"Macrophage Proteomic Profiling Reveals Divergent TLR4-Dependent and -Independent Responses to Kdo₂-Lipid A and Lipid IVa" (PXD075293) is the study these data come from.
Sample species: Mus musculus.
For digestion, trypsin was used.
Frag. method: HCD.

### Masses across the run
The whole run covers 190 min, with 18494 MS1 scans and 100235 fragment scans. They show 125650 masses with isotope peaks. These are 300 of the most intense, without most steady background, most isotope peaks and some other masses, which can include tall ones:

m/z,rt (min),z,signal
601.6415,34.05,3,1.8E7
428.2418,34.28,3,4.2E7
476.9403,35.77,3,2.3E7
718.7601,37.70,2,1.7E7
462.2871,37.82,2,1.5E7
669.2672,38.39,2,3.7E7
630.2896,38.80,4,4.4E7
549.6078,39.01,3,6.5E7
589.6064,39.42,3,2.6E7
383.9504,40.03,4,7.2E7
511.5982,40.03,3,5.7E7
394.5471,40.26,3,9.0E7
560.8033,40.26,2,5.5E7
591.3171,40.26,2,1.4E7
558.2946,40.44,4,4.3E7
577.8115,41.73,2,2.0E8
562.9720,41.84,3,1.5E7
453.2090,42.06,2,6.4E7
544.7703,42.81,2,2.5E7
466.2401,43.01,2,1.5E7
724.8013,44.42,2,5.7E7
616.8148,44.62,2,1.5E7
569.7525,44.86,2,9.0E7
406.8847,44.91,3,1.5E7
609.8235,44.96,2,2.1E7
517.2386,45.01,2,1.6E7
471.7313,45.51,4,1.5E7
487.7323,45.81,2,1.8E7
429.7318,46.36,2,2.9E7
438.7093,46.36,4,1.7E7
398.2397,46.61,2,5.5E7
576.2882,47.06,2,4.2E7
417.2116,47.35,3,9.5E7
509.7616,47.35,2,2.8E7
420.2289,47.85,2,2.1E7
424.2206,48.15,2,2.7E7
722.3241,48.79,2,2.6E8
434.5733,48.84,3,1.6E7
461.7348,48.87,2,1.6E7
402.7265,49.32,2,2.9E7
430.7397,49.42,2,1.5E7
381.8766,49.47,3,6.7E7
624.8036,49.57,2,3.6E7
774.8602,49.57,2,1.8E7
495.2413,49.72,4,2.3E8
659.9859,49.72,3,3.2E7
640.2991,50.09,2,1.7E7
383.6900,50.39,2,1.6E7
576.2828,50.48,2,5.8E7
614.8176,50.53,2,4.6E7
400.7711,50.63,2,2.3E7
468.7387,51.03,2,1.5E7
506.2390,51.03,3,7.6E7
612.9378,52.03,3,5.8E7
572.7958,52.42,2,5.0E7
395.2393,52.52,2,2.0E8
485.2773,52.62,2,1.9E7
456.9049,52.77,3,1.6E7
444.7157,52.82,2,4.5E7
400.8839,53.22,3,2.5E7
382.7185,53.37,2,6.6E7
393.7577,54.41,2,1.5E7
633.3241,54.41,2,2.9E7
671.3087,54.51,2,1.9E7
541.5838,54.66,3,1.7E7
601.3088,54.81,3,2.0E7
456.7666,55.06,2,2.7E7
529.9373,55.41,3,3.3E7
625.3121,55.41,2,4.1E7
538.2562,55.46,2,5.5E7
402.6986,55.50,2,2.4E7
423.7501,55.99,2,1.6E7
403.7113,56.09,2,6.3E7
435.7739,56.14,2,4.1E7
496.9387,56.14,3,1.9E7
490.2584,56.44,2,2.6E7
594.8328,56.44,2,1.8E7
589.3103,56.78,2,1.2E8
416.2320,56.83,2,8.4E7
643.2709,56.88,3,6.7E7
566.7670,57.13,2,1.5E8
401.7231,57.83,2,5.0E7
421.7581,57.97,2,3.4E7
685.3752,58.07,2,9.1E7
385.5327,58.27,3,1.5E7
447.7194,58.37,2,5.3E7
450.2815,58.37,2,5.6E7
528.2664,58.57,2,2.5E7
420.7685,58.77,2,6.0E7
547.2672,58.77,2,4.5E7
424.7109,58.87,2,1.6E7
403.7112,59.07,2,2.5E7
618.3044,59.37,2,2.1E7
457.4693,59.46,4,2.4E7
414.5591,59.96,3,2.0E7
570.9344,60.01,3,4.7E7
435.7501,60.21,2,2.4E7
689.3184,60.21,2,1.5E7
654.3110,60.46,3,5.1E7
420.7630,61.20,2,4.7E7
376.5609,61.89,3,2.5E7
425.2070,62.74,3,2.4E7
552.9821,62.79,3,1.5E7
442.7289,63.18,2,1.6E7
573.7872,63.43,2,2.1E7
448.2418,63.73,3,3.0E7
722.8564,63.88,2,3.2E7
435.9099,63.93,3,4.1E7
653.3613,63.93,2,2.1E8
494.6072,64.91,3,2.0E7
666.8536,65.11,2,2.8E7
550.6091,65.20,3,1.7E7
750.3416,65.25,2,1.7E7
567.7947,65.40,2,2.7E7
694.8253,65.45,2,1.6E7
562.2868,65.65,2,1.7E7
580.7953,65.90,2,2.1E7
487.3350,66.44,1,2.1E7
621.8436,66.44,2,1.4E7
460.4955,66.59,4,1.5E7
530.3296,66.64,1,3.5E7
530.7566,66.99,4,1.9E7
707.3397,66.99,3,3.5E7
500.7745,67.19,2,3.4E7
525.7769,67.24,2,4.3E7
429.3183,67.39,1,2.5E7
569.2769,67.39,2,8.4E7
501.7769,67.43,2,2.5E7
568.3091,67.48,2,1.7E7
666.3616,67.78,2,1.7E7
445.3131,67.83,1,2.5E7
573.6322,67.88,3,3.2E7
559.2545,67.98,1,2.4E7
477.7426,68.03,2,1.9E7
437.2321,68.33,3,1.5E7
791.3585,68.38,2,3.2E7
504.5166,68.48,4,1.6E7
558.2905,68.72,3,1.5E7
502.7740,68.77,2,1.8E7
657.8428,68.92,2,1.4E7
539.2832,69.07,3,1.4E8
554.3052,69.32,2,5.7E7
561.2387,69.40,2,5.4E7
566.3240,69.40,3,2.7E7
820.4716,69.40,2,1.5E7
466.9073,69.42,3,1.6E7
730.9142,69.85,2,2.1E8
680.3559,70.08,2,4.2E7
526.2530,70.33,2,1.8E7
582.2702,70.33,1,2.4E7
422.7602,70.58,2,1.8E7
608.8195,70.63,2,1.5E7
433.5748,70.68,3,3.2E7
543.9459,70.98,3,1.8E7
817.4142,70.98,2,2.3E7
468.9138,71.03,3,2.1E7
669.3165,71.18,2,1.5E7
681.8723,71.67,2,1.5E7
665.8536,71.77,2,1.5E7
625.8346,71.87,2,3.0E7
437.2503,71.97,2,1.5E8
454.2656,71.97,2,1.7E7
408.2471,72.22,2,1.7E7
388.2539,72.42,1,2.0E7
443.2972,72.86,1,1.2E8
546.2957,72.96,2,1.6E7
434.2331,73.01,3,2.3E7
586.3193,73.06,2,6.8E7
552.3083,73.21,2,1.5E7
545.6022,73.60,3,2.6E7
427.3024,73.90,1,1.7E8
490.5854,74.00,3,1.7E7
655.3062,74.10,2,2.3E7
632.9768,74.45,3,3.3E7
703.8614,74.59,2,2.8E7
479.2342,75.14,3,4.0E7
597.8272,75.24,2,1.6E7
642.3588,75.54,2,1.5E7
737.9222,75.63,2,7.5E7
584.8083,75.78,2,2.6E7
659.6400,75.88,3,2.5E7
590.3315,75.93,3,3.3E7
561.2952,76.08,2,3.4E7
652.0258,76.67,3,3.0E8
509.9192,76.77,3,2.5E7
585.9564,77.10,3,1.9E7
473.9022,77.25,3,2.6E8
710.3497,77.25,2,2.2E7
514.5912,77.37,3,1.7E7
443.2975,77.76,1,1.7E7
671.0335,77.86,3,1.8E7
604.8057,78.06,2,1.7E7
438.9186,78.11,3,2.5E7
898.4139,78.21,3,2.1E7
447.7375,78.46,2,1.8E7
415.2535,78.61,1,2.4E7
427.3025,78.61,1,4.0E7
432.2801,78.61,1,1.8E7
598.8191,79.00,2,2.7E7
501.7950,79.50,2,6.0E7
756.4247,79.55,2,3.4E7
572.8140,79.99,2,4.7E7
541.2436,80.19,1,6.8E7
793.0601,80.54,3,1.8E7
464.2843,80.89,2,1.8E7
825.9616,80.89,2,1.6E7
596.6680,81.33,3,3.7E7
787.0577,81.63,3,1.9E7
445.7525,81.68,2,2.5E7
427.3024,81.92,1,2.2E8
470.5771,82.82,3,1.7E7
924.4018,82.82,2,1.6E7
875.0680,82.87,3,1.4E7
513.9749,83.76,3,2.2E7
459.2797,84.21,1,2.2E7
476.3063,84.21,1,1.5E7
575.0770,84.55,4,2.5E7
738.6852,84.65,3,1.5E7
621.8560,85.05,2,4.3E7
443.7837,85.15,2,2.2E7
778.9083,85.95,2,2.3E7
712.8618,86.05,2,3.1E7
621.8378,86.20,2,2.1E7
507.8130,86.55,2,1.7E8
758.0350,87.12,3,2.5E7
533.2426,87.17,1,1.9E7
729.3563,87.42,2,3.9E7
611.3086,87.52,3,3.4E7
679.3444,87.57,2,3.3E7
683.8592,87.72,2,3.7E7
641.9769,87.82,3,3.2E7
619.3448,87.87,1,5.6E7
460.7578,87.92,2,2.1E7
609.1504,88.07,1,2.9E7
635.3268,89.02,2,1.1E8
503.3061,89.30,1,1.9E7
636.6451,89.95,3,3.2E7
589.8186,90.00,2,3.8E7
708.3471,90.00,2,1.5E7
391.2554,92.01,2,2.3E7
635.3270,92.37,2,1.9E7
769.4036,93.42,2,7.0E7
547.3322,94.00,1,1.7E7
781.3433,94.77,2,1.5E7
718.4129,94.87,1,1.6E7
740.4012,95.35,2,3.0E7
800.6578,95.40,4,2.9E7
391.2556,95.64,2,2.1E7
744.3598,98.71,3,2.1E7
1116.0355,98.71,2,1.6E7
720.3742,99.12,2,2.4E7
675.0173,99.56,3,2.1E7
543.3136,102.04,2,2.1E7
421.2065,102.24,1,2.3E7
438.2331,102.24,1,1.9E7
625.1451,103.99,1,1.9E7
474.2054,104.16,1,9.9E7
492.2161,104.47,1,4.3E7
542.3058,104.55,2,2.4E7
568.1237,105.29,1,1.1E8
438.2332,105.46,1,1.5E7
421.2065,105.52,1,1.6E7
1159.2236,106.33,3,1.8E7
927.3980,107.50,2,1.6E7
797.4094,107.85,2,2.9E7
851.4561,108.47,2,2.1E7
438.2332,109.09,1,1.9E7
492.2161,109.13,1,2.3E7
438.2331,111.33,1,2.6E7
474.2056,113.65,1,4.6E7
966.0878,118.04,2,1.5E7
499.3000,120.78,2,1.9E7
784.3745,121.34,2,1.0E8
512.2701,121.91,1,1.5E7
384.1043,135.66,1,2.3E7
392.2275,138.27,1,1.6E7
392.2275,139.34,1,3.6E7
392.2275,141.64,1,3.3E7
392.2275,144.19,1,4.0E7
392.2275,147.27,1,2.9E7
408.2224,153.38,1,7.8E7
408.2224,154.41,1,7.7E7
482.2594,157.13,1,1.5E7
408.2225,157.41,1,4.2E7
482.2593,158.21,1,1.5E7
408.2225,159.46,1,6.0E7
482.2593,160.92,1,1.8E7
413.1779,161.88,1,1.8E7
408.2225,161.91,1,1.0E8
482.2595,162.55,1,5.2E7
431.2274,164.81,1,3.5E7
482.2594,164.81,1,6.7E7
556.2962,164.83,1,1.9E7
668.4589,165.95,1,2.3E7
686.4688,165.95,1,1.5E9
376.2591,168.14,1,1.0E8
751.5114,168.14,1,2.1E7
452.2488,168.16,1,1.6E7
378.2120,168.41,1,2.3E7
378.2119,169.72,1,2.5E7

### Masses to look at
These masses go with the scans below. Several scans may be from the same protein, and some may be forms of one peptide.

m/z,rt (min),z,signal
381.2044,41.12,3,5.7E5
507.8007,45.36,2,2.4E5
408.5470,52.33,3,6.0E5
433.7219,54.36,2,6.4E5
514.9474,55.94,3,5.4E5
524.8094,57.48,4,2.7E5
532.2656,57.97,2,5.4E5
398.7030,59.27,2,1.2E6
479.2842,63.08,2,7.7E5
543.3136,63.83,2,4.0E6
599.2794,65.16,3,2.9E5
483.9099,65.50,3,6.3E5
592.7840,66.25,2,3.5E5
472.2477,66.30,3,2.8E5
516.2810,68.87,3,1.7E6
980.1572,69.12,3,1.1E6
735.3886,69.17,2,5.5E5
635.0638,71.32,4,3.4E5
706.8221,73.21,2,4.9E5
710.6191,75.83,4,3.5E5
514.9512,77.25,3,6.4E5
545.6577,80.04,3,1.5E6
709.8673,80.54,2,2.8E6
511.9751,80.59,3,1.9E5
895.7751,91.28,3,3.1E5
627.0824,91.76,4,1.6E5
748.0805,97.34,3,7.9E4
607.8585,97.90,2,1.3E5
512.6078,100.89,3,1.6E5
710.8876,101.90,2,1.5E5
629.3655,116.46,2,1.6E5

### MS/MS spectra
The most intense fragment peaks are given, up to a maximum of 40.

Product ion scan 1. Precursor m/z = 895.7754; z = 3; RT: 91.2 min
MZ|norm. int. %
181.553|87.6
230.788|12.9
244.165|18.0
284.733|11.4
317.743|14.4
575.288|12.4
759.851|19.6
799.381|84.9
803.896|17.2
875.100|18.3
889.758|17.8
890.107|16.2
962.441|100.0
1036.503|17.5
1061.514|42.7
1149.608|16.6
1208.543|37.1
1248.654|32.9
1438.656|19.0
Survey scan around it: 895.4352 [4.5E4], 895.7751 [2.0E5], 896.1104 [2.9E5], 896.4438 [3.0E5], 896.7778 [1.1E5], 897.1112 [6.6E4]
Sequence: LGKDPNTYFIVGTAM(+15.99)VYPEEAEPK
Assignment confidence: 90%
Identified fragments:
* 244.165 = y2
* 759.851 = y14-H2O++
* 799.381 = y7
* 803.896 = b15-H2O++
* 889.758 = prec-H2O+++
* 890.107 = prec-NH3+++
* 962.441 = y8
* 1036.503 = b9
* 1061.514 = y9
* 1208.543 = y10
* 1248.654 = b11

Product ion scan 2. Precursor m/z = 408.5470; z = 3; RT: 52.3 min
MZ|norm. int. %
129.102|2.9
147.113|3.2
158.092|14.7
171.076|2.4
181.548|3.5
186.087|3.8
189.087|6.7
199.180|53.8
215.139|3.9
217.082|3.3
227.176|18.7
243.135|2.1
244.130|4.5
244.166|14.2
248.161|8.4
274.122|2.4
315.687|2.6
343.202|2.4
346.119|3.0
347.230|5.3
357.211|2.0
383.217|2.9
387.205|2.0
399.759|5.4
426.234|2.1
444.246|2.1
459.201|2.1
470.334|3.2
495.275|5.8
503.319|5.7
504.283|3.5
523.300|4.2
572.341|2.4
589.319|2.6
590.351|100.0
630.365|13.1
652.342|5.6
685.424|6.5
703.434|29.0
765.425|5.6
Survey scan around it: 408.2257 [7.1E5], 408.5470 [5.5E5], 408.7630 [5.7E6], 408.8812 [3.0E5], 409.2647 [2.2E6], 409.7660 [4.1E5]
Sequence: SEEILEGYKR
Assignment confidence: 99%
Identified fragments:
* 158.092 = y1-NH3
* 189.087 = a2
* 217.082 = b2
* 383.217 = y6++
* 495.275 = y8-H2O++
* 504.283 = y8++
* 523.300 = y4
* 652.342 = y5
* 765.425 = y6

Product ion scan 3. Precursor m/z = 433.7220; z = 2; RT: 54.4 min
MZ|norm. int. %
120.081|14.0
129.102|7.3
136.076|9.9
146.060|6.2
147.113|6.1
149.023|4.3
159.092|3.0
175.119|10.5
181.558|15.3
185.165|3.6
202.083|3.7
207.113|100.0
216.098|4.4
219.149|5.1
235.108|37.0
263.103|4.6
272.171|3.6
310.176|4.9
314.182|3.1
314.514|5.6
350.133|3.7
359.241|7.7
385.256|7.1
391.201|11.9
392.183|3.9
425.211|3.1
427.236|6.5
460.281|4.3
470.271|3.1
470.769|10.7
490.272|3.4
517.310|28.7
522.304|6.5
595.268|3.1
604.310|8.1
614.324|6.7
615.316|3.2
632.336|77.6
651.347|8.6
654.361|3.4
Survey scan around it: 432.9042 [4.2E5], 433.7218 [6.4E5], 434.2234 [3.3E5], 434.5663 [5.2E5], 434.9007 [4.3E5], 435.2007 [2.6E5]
Sequence: SFDGTALR
Assignment confidence: 95%
Identified fragments:
* 120.081 = imm F
* 175.119 = y1
* 207.113 = a2
* 235.108 = b2
* 263.103 = int FD
* 350.133 = b3
* 359.241 = y3
* 425.211 = prec-NH3++
* 517.310 = y5
* 614.324 = y6-H2O
* 615.316 = y6-NH3
* 632.336 = y6

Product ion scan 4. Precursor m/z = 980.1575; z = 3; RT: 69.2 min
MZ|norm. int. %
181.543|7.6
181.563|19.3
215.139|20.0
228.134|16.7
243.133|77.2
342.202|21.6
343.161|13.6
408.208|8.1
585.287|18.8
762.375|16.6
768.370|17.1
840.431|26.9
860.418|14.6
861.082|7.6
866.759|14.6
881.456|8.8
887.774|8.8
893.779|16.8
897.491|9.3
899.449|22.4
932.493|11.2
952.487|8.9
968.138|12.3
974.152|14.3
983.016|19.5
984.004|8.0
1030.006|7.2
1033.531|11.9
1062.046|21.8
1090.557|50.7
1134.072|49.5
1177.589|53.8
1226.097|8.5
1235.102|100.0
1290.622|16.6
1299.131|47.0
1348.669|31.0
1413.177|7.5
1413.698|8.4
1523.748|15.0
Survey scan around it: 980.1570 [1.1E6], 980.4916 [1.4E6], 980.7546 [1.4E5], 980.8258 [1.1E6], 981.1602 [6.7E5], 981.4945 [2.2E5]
Sequence: IEVQDSSGGTTALRPSASTQALSSSVSSSK
Assignment confidence: 99%
Identified fragments:
* 215.139 = a2
* 228.134 = int VQ
* 243.133 = b2
* 342.202 = b3
* 343.161 = int VQD
* 408.208 = y4
* 585.287 = b5
* 762.375 = y16++
* 768.370 = y8
* 840.431 = y17++
* 881.456 = y9
* 899.449 = y28+++
* 932.493 = y19++
* 952.487 = y10
* 974.152 = prec-H2O+++
* 983.016 = y20++
* 1033.531 = y21++
* 1062.046 = y22++
* 1090.557 = y23++
* 1134.072 = y24++
* 1177.589 = y25++
* 1226.097 = y26-H2O++
* 1235.102 = y26++
* 1290.622 = y27-NH3++
* 1299.131 = y27++
* 1348.669 = y28++
* 1413.177 = y29++
* 1523.748 = y16

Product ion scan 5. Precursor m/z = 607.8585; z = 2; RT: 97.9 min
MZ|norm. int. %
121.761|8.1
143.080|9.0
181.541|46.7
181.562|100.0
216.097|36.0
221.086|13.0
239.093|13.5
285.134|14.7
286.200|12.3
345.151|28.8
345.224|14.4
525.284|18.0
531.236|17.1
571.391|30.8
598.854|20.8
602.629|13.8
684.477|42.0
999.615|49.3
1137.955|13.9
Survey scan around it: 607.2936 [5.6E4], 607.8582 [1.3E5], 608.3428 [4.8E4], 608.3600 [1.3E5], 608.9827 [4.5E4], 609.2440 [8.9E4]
Sequence: NTSDIILIGLR
Assignment confidence: 85%
Identified fragments:
* 216.097 = b2
* 286.200 = y5++
* 345.224 = y3
* 531.236 = b5
* 571.391 = y5
* 598.854 = prec-H2O++
* 684.477 = y6
* 999.615 = y9

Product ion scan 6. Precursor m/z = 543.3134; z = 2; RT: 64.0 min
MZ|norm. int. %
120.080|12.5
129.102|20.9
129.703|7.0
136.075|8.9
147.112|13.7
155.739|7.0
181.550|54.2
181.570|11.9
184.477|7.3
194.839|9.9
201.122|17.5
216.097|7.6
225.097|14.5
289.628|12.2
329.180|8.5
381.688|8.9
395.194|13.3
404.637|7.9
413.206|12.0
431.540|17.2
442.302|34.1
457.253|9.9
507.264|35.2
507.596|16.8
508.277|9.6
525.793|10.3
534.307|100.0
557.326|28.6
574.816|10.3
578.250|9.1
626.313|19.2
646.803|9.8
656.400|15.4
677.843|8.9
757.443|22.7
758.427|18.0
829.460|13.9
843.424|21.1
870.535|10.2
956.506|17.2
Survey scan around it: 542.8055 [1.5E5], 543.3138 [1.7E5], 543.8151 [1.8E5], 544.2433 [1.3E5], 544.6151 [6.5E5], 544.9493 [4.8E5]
Sequence: QSLTVDPVVK
Assignment confidence: 99%
Identified fragments:
* 129.102 = y1-H2O
* 147.112 = y1
* 216.097 = b2
* 329.180 = b3
* 413.206 = b4-NH3
* 442.302 = y4
* 534.307 = prec-H2O++
* 557.326 = y5
* 626.313 = b6-H2O
* 656.400 = y6
* 757.443 = y7
* 870.535 = y8

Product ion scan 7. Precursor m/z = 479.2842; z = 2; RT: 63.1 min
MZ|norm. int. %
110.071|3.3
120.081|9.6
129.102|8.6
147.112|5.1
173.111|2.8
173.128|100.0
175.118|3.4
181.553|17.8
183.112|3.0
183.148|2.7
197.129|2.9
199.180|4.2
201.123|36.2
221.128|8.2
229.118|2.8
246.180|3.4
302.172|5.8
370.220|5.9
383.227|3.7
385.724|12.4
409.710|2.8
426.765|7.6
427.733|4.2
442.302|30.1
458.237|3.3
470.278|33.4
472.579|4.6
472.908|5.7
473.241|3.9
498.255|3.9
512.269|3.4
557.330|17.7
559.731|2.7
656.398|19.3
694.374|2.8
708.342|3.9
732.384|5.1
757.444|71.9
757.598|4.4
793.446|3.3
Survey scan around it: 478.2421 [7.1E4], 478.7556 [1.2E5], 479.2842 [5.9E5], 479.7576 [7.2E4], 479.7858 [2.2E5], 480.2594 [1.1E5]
Relative to scan 6, the neutral mass is about 128.06 Da lighter. Recurring here: that scan's y1, y4, y5, y6 and y7. Moved by the same mass: scan 6's b3 to 201.123 (b2 here).
Sequence: SLTVDPVVK
Assignment confidence: 99%
Identified fragments:
* 129.102 = y1-H2O
* 147.112 = y1
* 173.128 = a2
* 183.112 = b2-H2O
* 197.129 = int PV
* 201.123 = b2
* 246.180 = y2
* 302.172 = b3
* 370.220 = y7-H2O++
* 383.227 = b4-H2O
* 426.765 = y8-H2O++
* 442.302 = y4
* 470.278 = prec-H2O++
* 498.255 = b5-H2O
* 557.330 = y5
* 656.398 = y6
* 694.374 = b7-H2O
* 757.444 = y7
* 793.446 = b8-H2O

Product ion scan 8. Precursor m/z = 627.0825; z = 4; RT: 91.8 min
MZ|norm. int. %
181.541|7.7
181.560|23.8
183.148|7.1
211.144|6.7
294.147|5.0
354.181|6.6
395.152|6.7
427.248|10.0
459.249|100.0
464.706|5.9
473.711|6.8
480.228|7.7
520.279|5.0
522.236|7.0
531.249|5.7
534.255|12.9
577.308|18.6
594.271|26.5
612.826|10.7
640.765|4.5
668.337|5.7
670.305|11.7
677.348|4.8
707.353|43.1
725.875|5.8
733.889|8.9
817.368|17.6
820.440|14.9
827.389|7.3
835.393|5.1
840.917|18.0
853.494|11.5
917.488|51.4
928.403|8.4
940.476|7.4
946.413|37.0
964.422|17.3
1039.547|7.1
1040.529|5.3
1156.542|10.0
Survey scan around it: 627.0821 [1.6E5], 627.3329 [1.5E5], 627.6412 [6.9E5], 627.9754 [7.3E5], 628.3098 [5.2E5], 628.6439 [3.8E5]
Sequence: IRDTPEDIVLEAPASGLAFHPTR
Assignment confidence: 90%
Identified fragments:
* 520.279 = b9++
* 577.308 = y11++
* 612.826 = y12++
* 668.337 = b12-NH3++
* 677.348 = y13++
* 733.889 = y14++
* 827.389 = b7
* 940.476 = b8
* 1039.547 = b9
Likely co-fragmented peptide: EATEKEFEPLLNWM(+15.99)K, charge 3, m/z 627.64; its peaks: y2 294.147, y3 480.228, y4 594.271, y5 707.353, y6 820.440, y7 917.488, b8 964.422

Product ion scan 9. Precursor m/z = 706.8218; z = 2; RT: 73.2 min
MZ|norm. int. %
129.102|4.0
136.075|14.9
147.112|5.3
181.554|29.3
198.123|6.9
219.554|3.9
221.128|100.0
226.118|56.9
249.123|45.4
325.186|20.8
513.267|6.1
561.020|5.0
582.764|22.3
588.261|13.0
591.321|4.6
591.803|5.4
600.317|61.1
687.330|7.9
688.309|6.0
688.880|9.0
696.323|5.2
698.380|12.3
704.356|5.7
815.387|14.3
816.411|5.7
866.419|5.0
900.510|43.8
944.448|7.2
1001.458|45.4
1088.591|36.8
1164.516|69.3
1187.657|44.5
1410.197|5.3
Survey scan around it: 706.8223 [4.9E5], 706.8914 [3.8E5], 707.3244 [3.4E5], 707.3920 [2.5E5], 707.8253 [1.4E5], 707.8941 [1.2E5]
Sequence: TFYGEQVDYYK
Assignment confidence: 99%
Identified fragments:
* 129.102 = y1-H2O
* 136.075 = imm Y
* 147.112 = y1
* 221.128 = a2
* 249.123 = b2
* 582.764 = y9++
* 588.261 = y4
* 687.330 = y5
* 815.387 = y6
* 944.448 = y7
* 1001.458 = y8
* 1164.516 = y9

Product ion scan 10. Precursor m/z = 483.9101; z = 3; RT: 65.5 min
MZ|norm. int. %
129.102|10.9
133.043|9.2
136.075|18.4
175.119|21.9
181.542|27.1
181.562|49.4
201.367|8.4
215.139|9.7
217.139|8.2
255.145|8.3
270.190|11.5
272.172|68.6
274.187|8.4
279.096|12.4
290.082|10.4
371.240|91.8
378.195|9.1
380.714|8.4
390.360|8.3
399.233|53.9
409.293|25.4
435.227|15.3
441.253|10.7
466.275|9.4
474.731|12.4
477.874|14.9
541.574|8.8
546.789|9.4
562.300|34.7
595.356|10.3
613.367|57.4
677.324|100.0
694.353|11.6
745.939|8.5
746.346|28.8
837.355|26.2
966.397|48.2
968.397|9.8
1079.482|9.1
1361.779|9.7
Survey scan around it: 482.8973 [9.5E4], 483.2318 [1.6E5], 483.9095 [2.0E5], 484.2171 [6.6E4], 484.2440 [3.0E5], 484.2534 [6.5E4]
Sequence: RIEYDC(+57.02)ELVPR
Assignment confidence: 99%
Identified fragments:
* 133.043 = imm C(cam)
* 136.075 = imm Y
* 175.119 = y1
* 255.145 = y2-NH3
* 270.190 = b2
* 272.172 = y2
* 279.096 = int YD
* 290.082 = int C(+57.02)E
* 371.240 = y3
* 378.195 = y6-H2O++
* 399.233 = b3
* 562.300 = b4
* 595.356 = y5-H2O
* 613.367 = y5
* 677.324 = b5
* 837.355 = b6
* 966.397 = b7
* 1079.482 = b8

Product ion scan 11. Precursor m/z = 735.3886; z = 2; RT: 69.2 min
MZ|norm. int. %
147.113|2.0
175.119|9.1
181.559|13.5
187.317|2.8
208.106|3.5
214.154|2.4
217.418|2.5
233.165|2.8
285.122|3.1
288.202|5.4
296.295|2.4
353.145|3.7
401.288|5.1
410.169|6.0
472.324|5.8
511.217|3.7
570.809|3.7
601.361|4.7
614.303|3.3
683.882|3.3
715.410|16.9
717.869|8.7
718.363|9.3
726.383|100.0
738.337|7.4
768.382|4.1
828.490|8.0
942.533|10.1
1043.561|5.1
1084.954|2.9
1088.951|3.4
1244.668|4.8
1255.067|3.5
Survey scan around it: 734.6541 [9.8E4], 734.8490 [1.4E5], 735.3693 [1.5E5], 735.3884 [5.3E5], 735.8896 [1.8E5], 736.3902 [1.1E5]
Sequence: QPSGGTNINEALLR
Assignment confidence: 99%
Identified fragments:
* 175.119 = y1
* 208.106 = b2-H2O
* 288.202 = y2
* 353.145 = b4-NH3
* 401.288 = y3
* 410.169 = b5-NH3
* 472.324 = y4
* 511.217 = b6-NH3
* 570.809 = y11-NH3++
* 601.361 = y5
* 715.410 = y6
* 726.383 = prec-H2O++
* 738.337 = b8-NH3
* 828.490 = y7
* 942.533 = y8
* 1244.668 = y12

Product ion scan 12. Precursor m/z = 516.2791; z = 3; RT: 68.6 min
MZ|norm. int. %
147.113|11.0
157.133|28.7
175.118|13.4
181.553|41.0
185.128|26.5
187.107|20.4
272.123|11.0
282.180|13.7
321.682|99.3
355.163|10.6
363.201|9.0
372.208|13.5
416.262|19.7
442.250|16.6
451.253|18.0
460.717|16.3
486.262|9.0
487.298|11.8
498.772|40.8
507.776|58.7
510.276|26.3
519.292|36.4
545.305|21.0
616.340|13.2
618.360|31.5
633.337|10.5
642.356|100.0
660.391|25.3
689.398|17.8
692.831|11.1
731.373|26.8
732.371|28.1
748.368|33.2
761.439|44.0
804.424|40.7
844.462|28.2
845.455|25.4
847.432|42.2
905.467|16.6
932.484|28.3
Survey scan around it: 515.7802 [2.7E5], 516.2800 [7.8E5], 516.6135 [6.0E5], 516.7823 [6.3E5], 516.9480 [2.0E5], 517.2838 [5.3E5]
Sequence: KGFSVVADTPELQR
Assignment confidence: 99%
Identified fragments:
* 175.118 = y1
* 187.107 = int SV
* 321.682 = y5++
* 363.201 = y6-H2O++
* 372.208 = y6++
* 416.262 = y3
* 510.276 = prec-H2O+++
* 519.292 = b5
* 545.305 = y4
* 618.360 = b6
* 642.356 = y5
* 689.398 = b7
* 804.424 = b8
* 905.467 = b9

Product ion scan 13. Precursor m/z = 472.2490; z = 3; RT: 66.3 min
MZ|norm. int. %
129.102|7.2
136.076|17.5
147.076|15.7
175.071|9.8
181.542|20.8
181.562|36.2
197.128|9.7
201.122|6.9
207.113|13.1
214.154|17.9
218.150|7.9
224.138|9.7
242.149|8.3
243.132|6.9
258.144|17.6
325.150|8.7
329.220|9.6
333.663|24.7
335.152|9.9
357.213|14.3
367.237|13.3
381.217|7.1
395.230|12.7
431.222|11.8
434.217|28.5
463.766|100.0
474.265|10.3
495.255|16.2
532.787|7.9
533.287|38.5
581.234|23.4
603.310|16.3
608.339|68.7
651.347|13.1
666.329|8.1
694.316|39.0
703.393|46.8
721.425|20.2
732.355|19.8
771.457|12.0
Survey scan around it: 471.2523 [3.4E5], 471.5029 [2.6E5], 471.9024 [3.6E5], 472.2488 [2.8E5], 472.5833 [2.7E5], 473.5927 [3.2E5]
Sequence: AEHDQLLLNYAK
Assignment confidence: 99%
Identified fragments:
* 129.102 = y1-H2O
* 136.076 = imm Y
* 201.122 = y2-NH3
* 218.150 = y2
* 381.217 = y3
* 495.255 = y4
* 581.234 = b5
* 608.339 = y5
* 694.316 = b6
* 721.425 = y6

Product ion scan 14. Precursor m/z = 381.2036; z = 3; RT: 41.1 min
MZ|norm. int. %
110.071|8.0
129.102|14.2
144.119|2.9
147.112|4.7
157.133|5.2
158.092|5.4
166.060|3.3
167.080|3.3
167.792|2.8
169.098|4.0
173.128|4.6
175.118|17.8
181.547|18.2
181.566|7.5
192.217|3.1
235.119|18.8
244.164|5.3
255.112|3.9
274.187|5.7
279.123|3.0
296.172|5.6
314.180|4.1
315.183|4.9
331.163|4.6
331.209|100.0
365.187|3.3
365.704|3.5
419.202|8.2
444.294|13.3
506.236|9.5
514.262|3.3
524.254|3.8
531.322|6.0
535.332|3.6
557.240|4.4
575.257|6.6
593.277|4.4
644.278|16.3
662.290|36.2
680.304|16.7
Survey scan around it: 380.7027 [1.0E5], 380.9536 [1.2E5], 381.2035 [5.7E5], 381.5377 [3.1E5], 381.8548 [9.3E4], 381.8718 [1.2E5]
Sequence: EGIHSSSIGVR
Assignment confidence: 99%
Identified fragments:
* 110.071 = imm H
* 158.092 = y1-NH3
* 175.118 = y1
* 274.187 = y2
* 314.180 = y3-NH3
* 331.209 = y3
* 419.202 = b4-H2O
* 444.294 = y4
* 506.236 = b5-H2O
* 524.254 = b5
* 531.322 = y5
* 593.277 = b6-H2O
* 680.304 = b7-H2O

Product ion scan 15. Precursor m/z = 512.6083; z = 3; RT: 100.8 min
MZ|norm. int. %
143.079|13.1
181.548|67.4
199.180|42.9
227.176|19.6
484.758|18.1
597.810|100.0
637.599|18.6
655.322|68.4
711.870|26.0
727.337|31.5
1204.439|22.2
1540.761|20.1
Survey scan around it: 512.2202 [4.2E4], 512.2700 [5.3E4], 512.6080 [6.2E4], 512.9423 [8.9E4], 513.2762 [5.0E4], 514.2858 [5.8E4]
Sequence: ILDPEKLFFEER
Assignment confidence: 90%
Identified fragments:
* 199.180 = a2
* 227.176 = b2
* 484.758 = y7++
* 597.810 = y9++
* 655.322 = y10++
* 711.870 = y11++
* 727.337 = y5

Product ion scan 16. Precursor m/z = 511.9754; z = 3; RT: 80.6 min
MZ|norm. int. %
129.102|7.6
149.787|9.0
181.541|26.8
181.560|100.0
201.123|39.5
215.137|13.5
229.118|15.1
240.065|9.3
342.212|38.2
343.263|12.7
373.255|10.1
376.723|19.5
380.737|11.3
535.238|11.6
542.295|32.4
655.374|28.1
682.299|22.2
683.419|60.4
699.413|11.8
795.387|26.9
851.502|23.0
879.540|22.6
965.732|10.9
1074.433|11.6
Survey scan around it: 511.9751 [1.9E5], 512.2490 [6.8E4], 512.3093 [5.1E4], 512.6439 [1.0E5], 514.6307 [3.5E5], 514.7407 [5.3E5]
Sequence: KDGQILPVPNVVVR
Assignment confidence: 90%
Identified fragments:
* 342.212 = y6++
* 373.255 = y3
* 376.723 = b7++
* 542.295 = b5
* 655.374 = b6
* 683.419 = y6
* 851.502 = b8
* 879.540 = y8

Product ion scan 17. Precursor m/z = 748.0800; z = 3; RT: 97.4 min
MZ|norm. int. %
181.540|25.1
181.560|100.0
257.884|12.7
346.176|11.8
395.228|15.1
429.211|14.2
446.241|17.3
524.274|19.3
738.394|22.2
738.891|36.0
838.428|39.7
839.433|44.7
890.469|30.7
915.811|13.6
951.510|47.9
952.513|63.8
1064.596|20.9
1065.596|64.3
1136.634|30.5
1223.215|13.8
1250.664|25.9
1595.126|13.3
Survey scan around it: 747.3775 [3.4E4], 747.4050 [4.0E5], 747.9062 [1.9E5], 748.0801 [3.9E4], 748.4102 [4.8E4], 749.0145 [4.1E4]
Sequence: no confident match

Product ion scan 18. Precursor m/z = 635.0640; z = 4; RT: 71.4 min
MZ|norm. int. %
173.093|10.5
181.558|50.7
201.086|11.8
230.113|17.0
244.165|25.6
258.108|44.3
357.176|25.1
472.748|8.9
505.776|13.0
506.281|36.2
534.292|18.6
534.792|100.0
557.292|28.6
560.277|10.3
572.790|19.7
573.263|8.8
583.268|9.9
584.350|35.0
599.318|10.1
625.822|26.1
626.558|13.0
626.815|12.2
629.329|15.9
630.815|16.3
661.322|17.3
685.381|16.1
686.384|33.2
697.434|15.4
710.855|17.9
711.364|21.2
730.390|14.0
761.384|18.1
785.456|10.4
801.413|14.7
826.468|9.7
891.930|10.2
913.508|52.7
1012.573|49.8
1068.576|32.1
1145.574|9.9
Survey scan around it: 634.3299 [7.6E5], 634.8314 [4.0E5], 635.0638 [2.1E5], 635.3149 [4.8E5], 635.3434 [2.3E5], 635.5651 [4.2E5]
Sequence: AKELDPTNM(+15.99)TYITNQAAVHFEK
Assignment confidence: 90%
Identified fragments:
* 357.176 = y6-NH3++
* 557.292 = b5
* 560.277 = y4
* 572.790 = y10++
* 629.329 = y11++
* 630.815 = prec-NH3++++
* 710.855 = y12++
* 730.390 = y6
* 761.384 = y13++
* 801.413 = y7
* 891.930 = y15++

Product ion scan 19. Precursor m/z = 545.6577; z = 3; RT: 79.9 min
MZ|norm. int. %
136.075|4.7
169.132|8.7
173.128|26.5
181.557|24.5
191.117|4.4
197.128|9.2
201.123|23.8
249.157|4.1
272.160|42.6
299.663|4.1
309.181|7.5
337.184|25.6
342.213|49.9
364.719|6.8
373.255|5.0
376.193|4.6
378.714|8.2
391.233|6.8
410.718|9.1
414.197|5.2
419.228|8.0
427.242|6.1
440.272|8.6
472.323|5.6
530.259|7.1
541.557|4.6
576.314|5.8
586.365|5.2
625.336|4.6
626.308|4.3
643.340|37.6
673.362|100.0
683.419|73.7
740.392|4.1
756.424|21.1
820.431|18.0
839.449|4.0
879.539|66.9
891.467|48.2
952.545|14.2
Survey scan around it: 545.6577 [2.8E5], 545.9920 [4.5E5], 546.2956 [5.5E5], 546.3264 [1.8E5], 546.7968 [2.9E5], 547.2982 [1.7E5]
Compared with scan 16, this peptide measures about 101.05 Da heavier. Recurring here: that scan's y3, y6, y6++ and y8. Shifted by that mass, divided by the ion's charge: that scan's b5 to 643.340 (b6 here), b6 to 756.424 (b7 here), b7++ to 427.242 (b8++ here), b8 to 952.545 (b9 here).
Sequence: TKDGQILPVPNVVVR
Assignment confidence: 99%
Identified fragments:
* 169.132 = int PV-CO
* 197.128 = int PV
* 342.213 = y6++
* 373.255 = y3
* 378.714 = b7++
* 414.197 = int DGQI
* 427.242 = b8++
* 440.272 = y8++
* 472.323 = y4
* 530.259 = b5
* 586.365 = y5
* 625.336 = b6-H2O
* 626.308 = b6-NH3
* 643.340 = b6
* 683.419 = y6
* 756.424 = b7
* 879.539 = y8
* 952.545 = b9

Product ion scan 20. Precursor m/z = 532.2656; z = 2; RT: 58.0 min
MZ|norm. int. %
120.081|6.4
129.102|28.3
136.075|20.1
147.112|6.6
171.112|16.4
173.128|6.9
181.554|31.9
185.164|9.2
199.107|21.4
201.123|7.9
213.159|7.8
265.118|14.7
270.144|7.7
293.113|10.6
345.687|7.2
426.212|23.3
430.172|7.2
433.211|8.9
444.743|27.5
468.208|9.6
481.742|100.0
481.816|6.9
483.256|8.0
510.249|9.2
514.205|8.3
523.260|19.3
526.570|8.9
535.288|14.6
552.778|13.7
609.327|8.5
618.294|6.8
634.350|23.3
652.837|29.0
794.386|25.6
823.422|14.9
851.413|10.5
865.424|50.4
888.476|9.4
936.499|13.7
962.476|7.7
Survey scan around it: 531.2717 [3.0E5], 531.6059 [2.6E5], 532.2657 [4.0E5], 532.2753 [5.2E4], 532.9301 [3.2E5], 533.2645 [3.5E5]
Sequence: TPAC(+57.02)VSFGPK
Assignment confidence: 99%
Identified fragments:
* 120.081 = imm F
* 129.102 = y1-H2O
* 147.112 = y1
* 171.112 = a2
* 199.107 = b2
* 270.144 = b3
* 430.172 = b4
* 433.211 = y8++
* 481.742 = y9++
* 523.260 = prec-H2O++
* 535.288 = y5
* 634.350 = y6
* 794.386 = y7
* 865.424 = y8
* 962.476 = y9

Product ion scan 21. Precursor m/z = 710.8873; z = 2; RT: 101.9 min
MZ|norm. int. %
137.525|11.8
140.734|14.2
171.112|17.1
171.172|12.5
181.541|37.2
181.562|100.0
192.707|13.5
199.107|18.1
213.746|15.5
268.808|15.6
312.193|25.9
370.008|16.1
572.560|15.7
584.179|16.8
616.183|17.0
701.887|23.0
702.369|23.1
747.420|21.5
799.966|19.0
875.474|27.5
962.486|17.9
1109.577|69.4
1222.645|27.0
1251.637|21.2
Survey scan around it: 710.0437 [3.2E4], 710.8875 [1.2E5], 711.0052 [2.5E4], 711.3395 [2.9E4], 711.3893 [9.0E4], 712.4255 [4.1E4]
Sequence: TPISFQSILEGTK
Assignment confidence: 90%
Identified fragments:
* 171.112 = a2
* 199.107 = b2
* 312.193 = b3
* 701.887 = prec-H2O++
* 702.369 = prec-NH3++
* 747.420 = y7
* 875.474 = y8
* 1109.577 = y10
* 1222.645 = y11

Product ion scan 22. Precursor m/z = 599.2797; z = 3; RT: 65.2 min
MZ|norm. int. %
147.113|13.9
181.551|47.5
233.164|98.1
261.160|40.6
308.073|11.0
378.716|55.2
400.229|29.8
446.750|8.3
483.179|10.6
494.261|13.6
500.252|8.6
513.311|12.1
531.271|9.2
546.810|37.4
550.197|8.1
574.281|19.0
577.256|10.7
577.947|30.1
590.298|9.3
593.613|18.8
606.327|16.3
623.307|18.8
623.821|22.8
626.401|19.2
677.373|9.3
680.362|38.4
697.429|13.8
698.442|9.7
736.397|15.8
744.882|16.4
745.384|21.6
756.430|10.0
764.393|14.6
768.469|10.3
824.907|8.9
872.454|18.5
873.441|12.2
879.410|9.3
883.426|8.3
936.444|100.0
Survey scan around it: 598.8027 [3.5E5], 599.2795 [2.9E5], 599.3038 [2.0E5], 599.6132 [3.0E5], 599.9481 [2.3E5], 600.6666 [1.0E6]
Sequence: M(+15.99)C(+57.02)EIVFEDPKTPGEK
Assignment confidence: 99%
Identified fragments:
* 147.113 = y1
* 308.073 = b2
* 378.716 = y7++
* 531.271 = y5
* 550.197 = b4
* 574.281 = y10++
* 577.947 = prec-CH4SO+++
* 593.613 = prec-NH3+++
* 623.821 = y11++
* 680.362 = y12++
* 744.882 = y13++
* 745.384 = y13++ iso1
* 756.430 = y7
* 824.907 = y14++

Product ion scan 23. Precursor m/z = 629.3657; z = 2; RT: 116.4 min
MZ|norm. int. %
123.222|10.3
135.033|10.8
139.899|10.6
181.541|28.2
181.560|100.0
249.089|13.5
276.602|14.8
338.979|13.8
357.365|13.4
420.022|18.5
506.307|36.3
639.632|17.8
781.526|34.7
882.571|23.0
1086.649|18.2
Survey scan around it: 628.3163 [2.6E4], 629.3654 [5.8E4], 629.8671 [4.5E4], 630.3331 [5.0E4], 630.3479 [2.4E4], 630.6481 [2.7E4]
Sequence: DIM(+15.99)TPLVALLR
Assignment confidence: 60%
Identified fragments:
* 506.307 = y9-H2O++
* 781.526 = y7
* 882.571 = y8

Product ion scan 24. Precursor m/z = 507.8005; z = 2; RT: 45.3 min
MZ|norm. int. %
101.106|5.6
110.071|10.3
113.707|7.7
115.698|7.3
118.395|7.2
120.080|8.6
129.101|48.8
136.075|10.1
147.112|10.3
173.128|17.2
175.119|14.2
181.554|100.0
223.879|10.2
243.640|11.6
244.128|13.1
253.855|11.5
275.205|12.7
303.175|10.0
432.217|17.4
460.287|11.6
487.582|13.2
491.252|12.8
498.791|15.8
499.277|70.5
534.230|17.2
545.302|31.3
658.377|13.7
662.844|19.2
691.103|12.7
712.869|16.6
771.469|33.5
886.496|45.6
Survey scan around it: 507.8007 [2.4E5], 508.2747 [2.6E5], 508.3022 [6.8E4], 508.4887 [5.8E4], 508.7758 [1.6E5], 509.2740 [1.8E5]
Sequence: KDLIIEQR
Assignment confidence: 99%
Identified fragments:
* 101.106 = a1
* 175.119 = y1
* 244.128 = b2
* 303.175 = y2
* 432.217 = y3
* 498.791 = prec-H2O++
* 499.277 = prec-NH3++
* 545.302 = y4
* 658.377 = y5
* 771.469 = y6
* 886.496 = y7

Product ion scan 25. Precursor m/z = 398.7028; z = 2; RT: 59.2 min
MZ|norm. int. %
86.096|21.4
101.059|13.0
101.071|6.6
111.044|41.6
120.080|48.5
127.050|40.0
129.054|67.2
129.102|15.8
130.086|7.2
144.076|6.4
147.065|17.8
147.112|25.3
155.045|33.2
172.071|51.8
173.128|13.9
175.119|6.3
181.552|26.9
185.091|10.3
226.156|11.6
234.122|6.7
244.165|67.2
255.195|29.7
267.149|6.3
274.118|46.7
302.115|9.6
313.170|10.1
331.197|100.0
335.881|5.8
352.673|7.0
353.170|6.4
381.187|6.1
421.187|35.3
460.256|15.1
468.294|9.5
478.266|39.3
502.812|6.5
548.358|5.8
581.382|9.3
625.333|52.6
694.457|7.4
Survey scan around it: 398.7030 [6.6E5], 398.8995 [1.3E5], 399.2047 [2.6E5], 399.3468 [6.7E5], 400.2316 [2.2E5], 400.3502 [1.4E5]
Sequence: GNFFSPK
Assignment confidence: 99%
Identified fragments:
* 120.080 = imm F
* 129.102 = y1-H2O
* 130.086 = y1-NH3
* 144.076 = a2
* 147.112 = y1
* 155.045 = b2-NH3
* 172.071 = b2
* 185.091 = int SP
* 226.156 = y2-H2O
* 244.165 = y2
* 302.115 = b3-NH3
* 313.170 = y5++
* 331.197 = y3
* 460.256 = y4-H2O
* 478.266 = y4
* 625.333 = y5

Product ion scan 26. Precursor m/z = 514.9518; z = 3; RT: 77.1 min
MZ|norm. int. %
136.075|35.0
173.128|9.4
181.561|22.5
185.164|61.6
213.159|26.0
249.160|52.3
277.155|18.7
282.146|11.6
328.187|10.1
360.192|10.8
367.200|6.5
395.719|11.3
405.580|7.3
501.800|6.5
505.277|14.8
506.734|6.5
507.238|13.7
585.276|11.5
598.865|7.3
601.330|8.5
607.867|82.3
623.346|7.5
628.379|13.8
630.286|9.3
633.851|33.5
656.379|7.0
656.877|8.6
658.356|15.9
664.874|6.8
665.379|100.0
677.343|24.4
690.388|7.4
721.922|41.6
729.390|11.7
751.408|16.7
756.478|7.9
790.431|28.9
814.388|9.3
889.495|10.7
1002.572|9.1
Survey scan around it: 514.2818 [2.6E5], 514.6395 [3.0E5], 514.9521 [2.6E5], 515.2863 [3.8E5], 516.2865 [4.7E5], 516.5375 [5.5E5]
Sequence: YLYTLVITDK(+57.02)EK
Assignment confidence: 30%
Runners-up: YLYTLVITDKE(+57.02)K (prob. 15%); YLYTLVITDKEK(+57.02) (prob. 15%); YLYTLVITD(+57.02)KEK (prob. 15%)
Identified fragments, assuming the first:
* 136.075 = imm Y
* 249.160 = a2
* 277.155 = b2
* 395.719 = y6++
* 501.800 = y8++
* 633.851 = y10++
* 677.343 = y5
* 690.388 = y11++
* 790.431 = y6
* 889.495 = y7
* 1002.572 = y8

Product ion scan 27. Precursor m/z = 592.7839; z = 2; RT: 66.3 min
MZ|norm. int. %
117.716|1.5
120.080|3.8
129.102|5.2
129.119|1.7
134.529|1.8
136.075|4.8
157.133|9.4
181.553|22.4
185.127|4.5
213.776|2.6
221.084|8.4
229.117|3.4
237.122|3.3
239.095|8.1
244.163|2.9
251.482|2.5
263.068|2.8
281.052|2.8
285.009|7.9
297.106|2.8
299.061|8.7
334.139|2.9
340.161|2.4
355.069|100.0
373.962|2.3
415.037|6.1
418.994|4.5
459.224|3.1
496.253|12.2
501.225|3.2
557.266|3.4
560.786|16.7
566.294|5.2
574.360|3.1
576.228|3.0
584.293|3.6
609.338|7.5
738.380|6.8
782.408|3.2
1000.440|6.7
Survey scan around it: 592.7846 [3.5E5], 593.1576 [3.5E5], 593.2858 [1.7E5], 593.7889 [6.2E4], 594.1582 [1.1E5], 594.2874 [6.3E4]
Sequence: ALDM(+15.99)EISAYR
Assignment confidence: 99%
Identified fragments:
* 136.075 = imm Y
* 157.133 = a2
* 185.127 = b2
* 496.253 = y4
* 557.266 = y9++
* 560.786 = prec-CH4SO++
* 576.228 = b5
* 609.338 = y5
* 738.380 = y6
* 1000.440 = y8

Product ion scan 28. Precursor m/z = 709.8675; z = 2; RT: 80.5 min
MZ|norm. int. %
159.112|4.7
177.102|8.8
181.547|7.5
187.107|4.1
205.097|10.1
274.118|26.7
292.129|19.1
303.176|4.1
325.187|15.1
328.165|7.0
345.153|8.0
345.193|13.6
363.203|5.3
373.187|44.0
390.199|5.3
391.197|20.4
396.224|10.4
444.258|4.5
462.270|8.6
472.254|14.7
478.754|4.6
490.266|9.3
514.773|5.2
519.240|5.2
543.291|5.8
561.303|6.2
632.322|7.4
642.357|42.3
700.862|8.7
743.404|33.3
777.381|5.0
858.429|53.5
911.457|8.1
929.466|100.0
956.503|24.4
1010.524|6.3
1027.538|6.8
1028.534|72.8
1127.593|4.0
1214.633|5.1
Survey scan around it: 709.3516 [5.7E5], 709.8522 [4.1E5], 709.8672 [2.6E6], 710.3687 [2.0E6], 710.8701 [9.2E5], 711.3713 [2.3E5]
Compared with scan 12, this peptide measures about 128.10 Da lighter. Shared peaks include scan 12's y5. Moved by the same mass: that scan's b5 to 391.197 (b4 here), b6 to 490.266 (b5 here), b7 to 561.303 (b6 here), b9 to 777.381 (b8 here).
Sequence: GFSVVADTPELQR
Assignment confidence: 99%
Identified fragments:
* 159.112 = int SV-CO
* 177.102 = a2
* 187.107 = int SV
* 205.097 = b2
* 274.118 = b3-H2O
* 292.129 = b3
* 303.176 = y2
* 363.203 = y6-H2O++
* 373.187 = b4-H2O
* 391.197 = b4
* 462.270 = a5
* 472.254 = b5-H2O
* 490.266 = b5
* 514.773 = y9++
* 543.291 = b6-H2O
* 561.303 = b6
* 642.357 = y5
* 700.862 = prec-H2O++
* 743.404 = y6
* 777.381 = b8
* 858.429 = y7
* 911.457 = y8-H2O
* 929.466 = y8
* 1010.524 = y9-H2O
* 1028.534 = y9
* 1127.593 = y10
* 1214.633 = y11

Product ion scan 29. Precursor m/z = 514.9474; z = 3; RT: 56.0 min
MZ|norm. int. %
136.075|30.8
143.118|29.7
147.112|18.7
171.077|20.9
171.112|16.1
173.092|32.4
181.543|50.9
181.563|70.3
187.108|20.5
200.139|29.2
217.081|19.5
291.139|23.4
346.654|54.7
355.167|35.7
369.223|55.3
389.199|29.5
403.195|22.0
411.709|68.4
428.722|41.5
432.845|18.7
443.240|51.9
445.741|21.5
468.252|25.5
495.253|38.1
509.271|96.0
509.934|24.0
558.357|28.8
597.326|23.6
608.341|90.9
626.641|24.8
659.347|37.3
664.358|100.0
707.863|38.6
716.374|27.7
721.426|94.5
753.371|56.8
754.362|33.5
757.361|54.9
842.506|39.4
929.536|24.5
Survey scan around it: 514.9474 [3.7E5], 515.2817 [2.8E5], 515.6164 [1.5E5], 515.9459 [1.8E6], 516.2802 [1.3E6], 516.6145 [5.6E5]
Compared with scan 13, the neutral mass is about 128.10 Da heavier. Shared peaks include scan 13's y4, y5 and y6.
Sequence: KAEHDQLLLNYAK
Assignment confidence: 99%
Identified fragments:
* 136.075 = imm Y
* 147.112 = y1
* 200.139 = b2
* 291.139 = b5++
* 346.654 = b6-NH3++
* 355.167 = b6++
* 403.195 = b7-NH3++
* 411.709 = b7++
* 468.252 = b8++
* 495.253 = y4
* 509.271 = prec-NH3+++
* 608.341 = y5
* 707.863 = y12++
* 721.426 = y6

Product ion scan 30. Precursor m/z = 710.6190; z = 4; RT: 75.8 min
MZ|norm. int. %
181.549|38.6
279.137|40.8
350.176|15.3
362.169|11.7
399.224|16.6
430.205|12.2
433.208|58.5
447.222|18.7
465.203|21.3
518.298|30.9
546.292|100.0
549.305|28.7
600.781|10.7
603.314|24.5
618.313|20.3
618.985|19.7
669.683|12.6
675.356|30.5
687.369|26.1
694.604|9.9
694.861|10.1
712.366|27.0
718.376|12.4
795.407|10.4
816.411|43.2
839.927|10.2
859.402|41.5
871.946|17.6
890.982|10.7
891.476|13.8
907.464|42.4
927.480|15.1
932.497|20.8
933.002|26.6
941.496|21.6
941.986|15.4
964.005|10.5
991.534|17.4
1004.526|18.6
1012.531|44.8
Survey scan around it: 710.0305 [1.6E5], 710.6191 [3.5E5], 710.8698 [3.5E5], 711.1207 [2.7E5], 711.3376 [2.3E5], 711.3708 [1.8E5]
Sequence: SGKTELAEPIAIRPTSETVM(+15.99)YPAYAK
Assignment confidence: 90%
Identified fragments:
* 430.205 = y7++
* 549.305 = y5
* 675.356 = y18+++
* 687.369 = b7
* 712.366 = y6
* 718.376 = y19+++
* 795.407 = y7-CH4SO
* 816.411 = b8
* 859.402 = y7
* 871.946 = y15++
* 890.982 = b17++
* 891.476 = b17++ iso1
* 907.464 = y16++
* 932.497 = b18-H2O++
* 933.002 = b18-H2O++ iso1
* 941.496 = b18++
* 964.005 = y17++
* 1012.531 = y18++

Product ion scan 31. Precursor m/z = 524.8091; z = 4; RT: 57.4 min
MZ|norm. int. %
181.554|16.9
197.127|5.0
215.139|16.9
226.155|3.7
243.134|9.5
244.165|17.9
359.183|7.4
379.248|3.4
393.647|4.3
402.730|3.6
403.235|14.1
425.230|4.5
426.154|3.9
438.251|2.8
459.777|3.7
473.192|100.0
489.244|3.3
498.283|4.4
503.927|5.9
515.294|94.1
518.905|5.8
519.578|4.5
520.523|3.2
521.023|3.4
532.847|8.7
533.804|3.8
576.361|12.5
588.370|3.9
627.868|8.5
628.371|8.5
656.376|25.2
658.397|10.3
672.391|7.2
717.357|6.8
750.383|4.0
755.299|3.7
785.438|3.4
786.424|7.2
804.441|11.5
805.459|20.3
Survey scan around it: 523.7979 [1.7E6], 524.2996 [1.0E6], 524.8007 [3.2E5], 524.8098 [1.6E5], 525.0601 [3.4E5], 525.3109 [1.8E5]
Sequence: IKELTSIC(+57.02)SPIISK(+57.02)PKPK
Assignment confidence: 20%
Runners-up: IKELTSIC(+57.02)SPIISKPK(+57.02)PK (prob. 20%)
Identified fragments, assuming the first:
* 226.155 = y2-H2O
* 244.165 = y2
* 532.847 = y9++
* 576.361 = y10++
* 656.376 = y11++
* 672.391 = b6
* 805.459 = b14-H2O++

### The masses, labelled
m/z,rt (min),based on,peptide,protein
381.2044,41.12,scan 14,EGIHSSSIGVR,Heatr3
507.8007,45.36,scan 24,KDLIIEQR,Hdlbp
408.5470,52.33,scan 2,SEEILEGYKR,Nars1
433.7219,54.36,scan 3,SFDGTALR,Heatr3
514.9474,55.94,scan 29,KAEHDQLLLNYAK,Lmnb1
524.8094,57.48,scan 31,IKELTSIC(+57.02)SPIISK(+57.02)PKPK (only a guess),"Hspa4, if the peptide is right"
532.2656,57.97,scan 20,TPAC(+57.02)VSFGPK,Hspa4
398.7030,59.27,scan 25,GNFFSPK,Iqgap1
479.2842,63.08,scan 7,SLTVDPVVK,Hspa4
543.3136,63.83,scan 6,QSLTVDPVVK,Hspa4
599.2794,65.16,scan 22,M(+15.99)C(+57.02)EIVFEDPKTPGEK,Eprs1
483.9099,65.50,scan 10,RIEYDC(+57.02)ELVPR,Rcc2
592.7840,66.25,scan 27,ALDM(+15.99)EISAYR,Lmnb1 (or a close relative)
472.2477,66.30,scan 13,AEHDQLLLNYAK,Lmnb1
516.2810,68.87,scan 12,KGFSVVADTPELQR,Lasp1
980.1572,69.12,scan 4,IEVQDSSGGTTALRPSASTQALSSSVSSSK,Ddb1
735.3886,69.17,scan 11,QPSGGTNINEALLR,Itih2
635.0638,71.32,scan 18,AKELDPTNM(+15.99)TYITNQAAVHFEK,Stip1
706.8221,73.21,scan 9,TFYGEQVDYYK,Iqgap1
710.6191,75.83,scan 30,SGKTELAEPIAIRPTSETVM(+15.99)YPAYAK,Eprs1
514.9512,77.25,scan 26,YLYTLVITDK(+57.02)EK (only a guess),"Rpl38, if the peptide is right"
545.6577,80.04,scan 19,TKDGQILPVPNVVVR,Rcc2
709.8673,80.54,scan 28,GFSVVADTPELQR,Lasp1
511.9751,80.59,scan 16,KDGQILPVPNVVVR,Rcc2
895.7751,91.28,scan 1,LGKDPNTYFIVGTAM(+15.99)VYPEEAEPK,Ddb1
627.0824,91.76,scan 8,IRDTPEDIVLEAPASGLAFHPTR,Wdr55
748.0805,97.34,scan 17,unknown,-
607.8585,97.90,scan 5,NTSDIILIGLR,Eif1a
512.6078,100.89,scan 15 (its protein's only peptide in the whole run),ILDPEKLFFEER,Amdhd2 (rests on one peptide)
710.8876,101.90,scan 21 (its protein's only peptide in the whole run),TPISFQSILEGTK,Irak3 (rests on one peptide)
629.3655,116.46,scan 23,DIM(+15.99)TPLVALLR (uncertain),"Heatr3, if the peptide is right"

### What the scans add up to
- Scans 1 and 4: 2 peptides of DNA damage-binding protein 1 (Ddb1, Q3U1J4). These scans cover residues 740-769 and 821-844 of its 1140 residues.
- Scans 3 and 14: 2 peptides of HEAT repeat-containing protein 3 (Heatr3, Q8BQM4). These scans cover residues 223-230 and 545-555 of its 679 residues. Scan 23 may belong here too.
- Scans 6, 7 and 20: 3 peptides of Heat shock 70 kDa protein 4 (Hspa4, Q61316). These scans cover residues 35-44 and 756-765 of its 841 residues. Scan 31 may belong here too.
- Scans 9 and 25: 2 peptides of Ras GTPase-activating-like protein IQGAP1 (Iqgap1, Q9JKF1). These scans cover residues 82-88 and 1518-1528 of its 1657 residues.
- Scans 10, 16 and 19: 3 peptides of Protein RCC2 (Rcc2, Q8BK67). These scans cover residues 298-308 and 317-331 of its 520 residues.
- Scans 12 and 28: 2 peptides of LIM and SH3 domain protein 1 (Lasp1, Q61792). These scans cover residues 96-109 of its 263 residues.
- Scans 13, 27 and 29: 3 peptides of Lamin-B1 (Lmnb1, P14733). These scans cover residues 112-124 and 370-379 of its 588 residues. 1 of the peptides could also come from a close relative.
- Scans 22 and 30: 2 peptides of Bifunctional glutamate/proline--tRNA ligase (Eprs1, Q8CGC7). These scans cover residues 1107-1132 and 1251-1265 of its 1512 residues.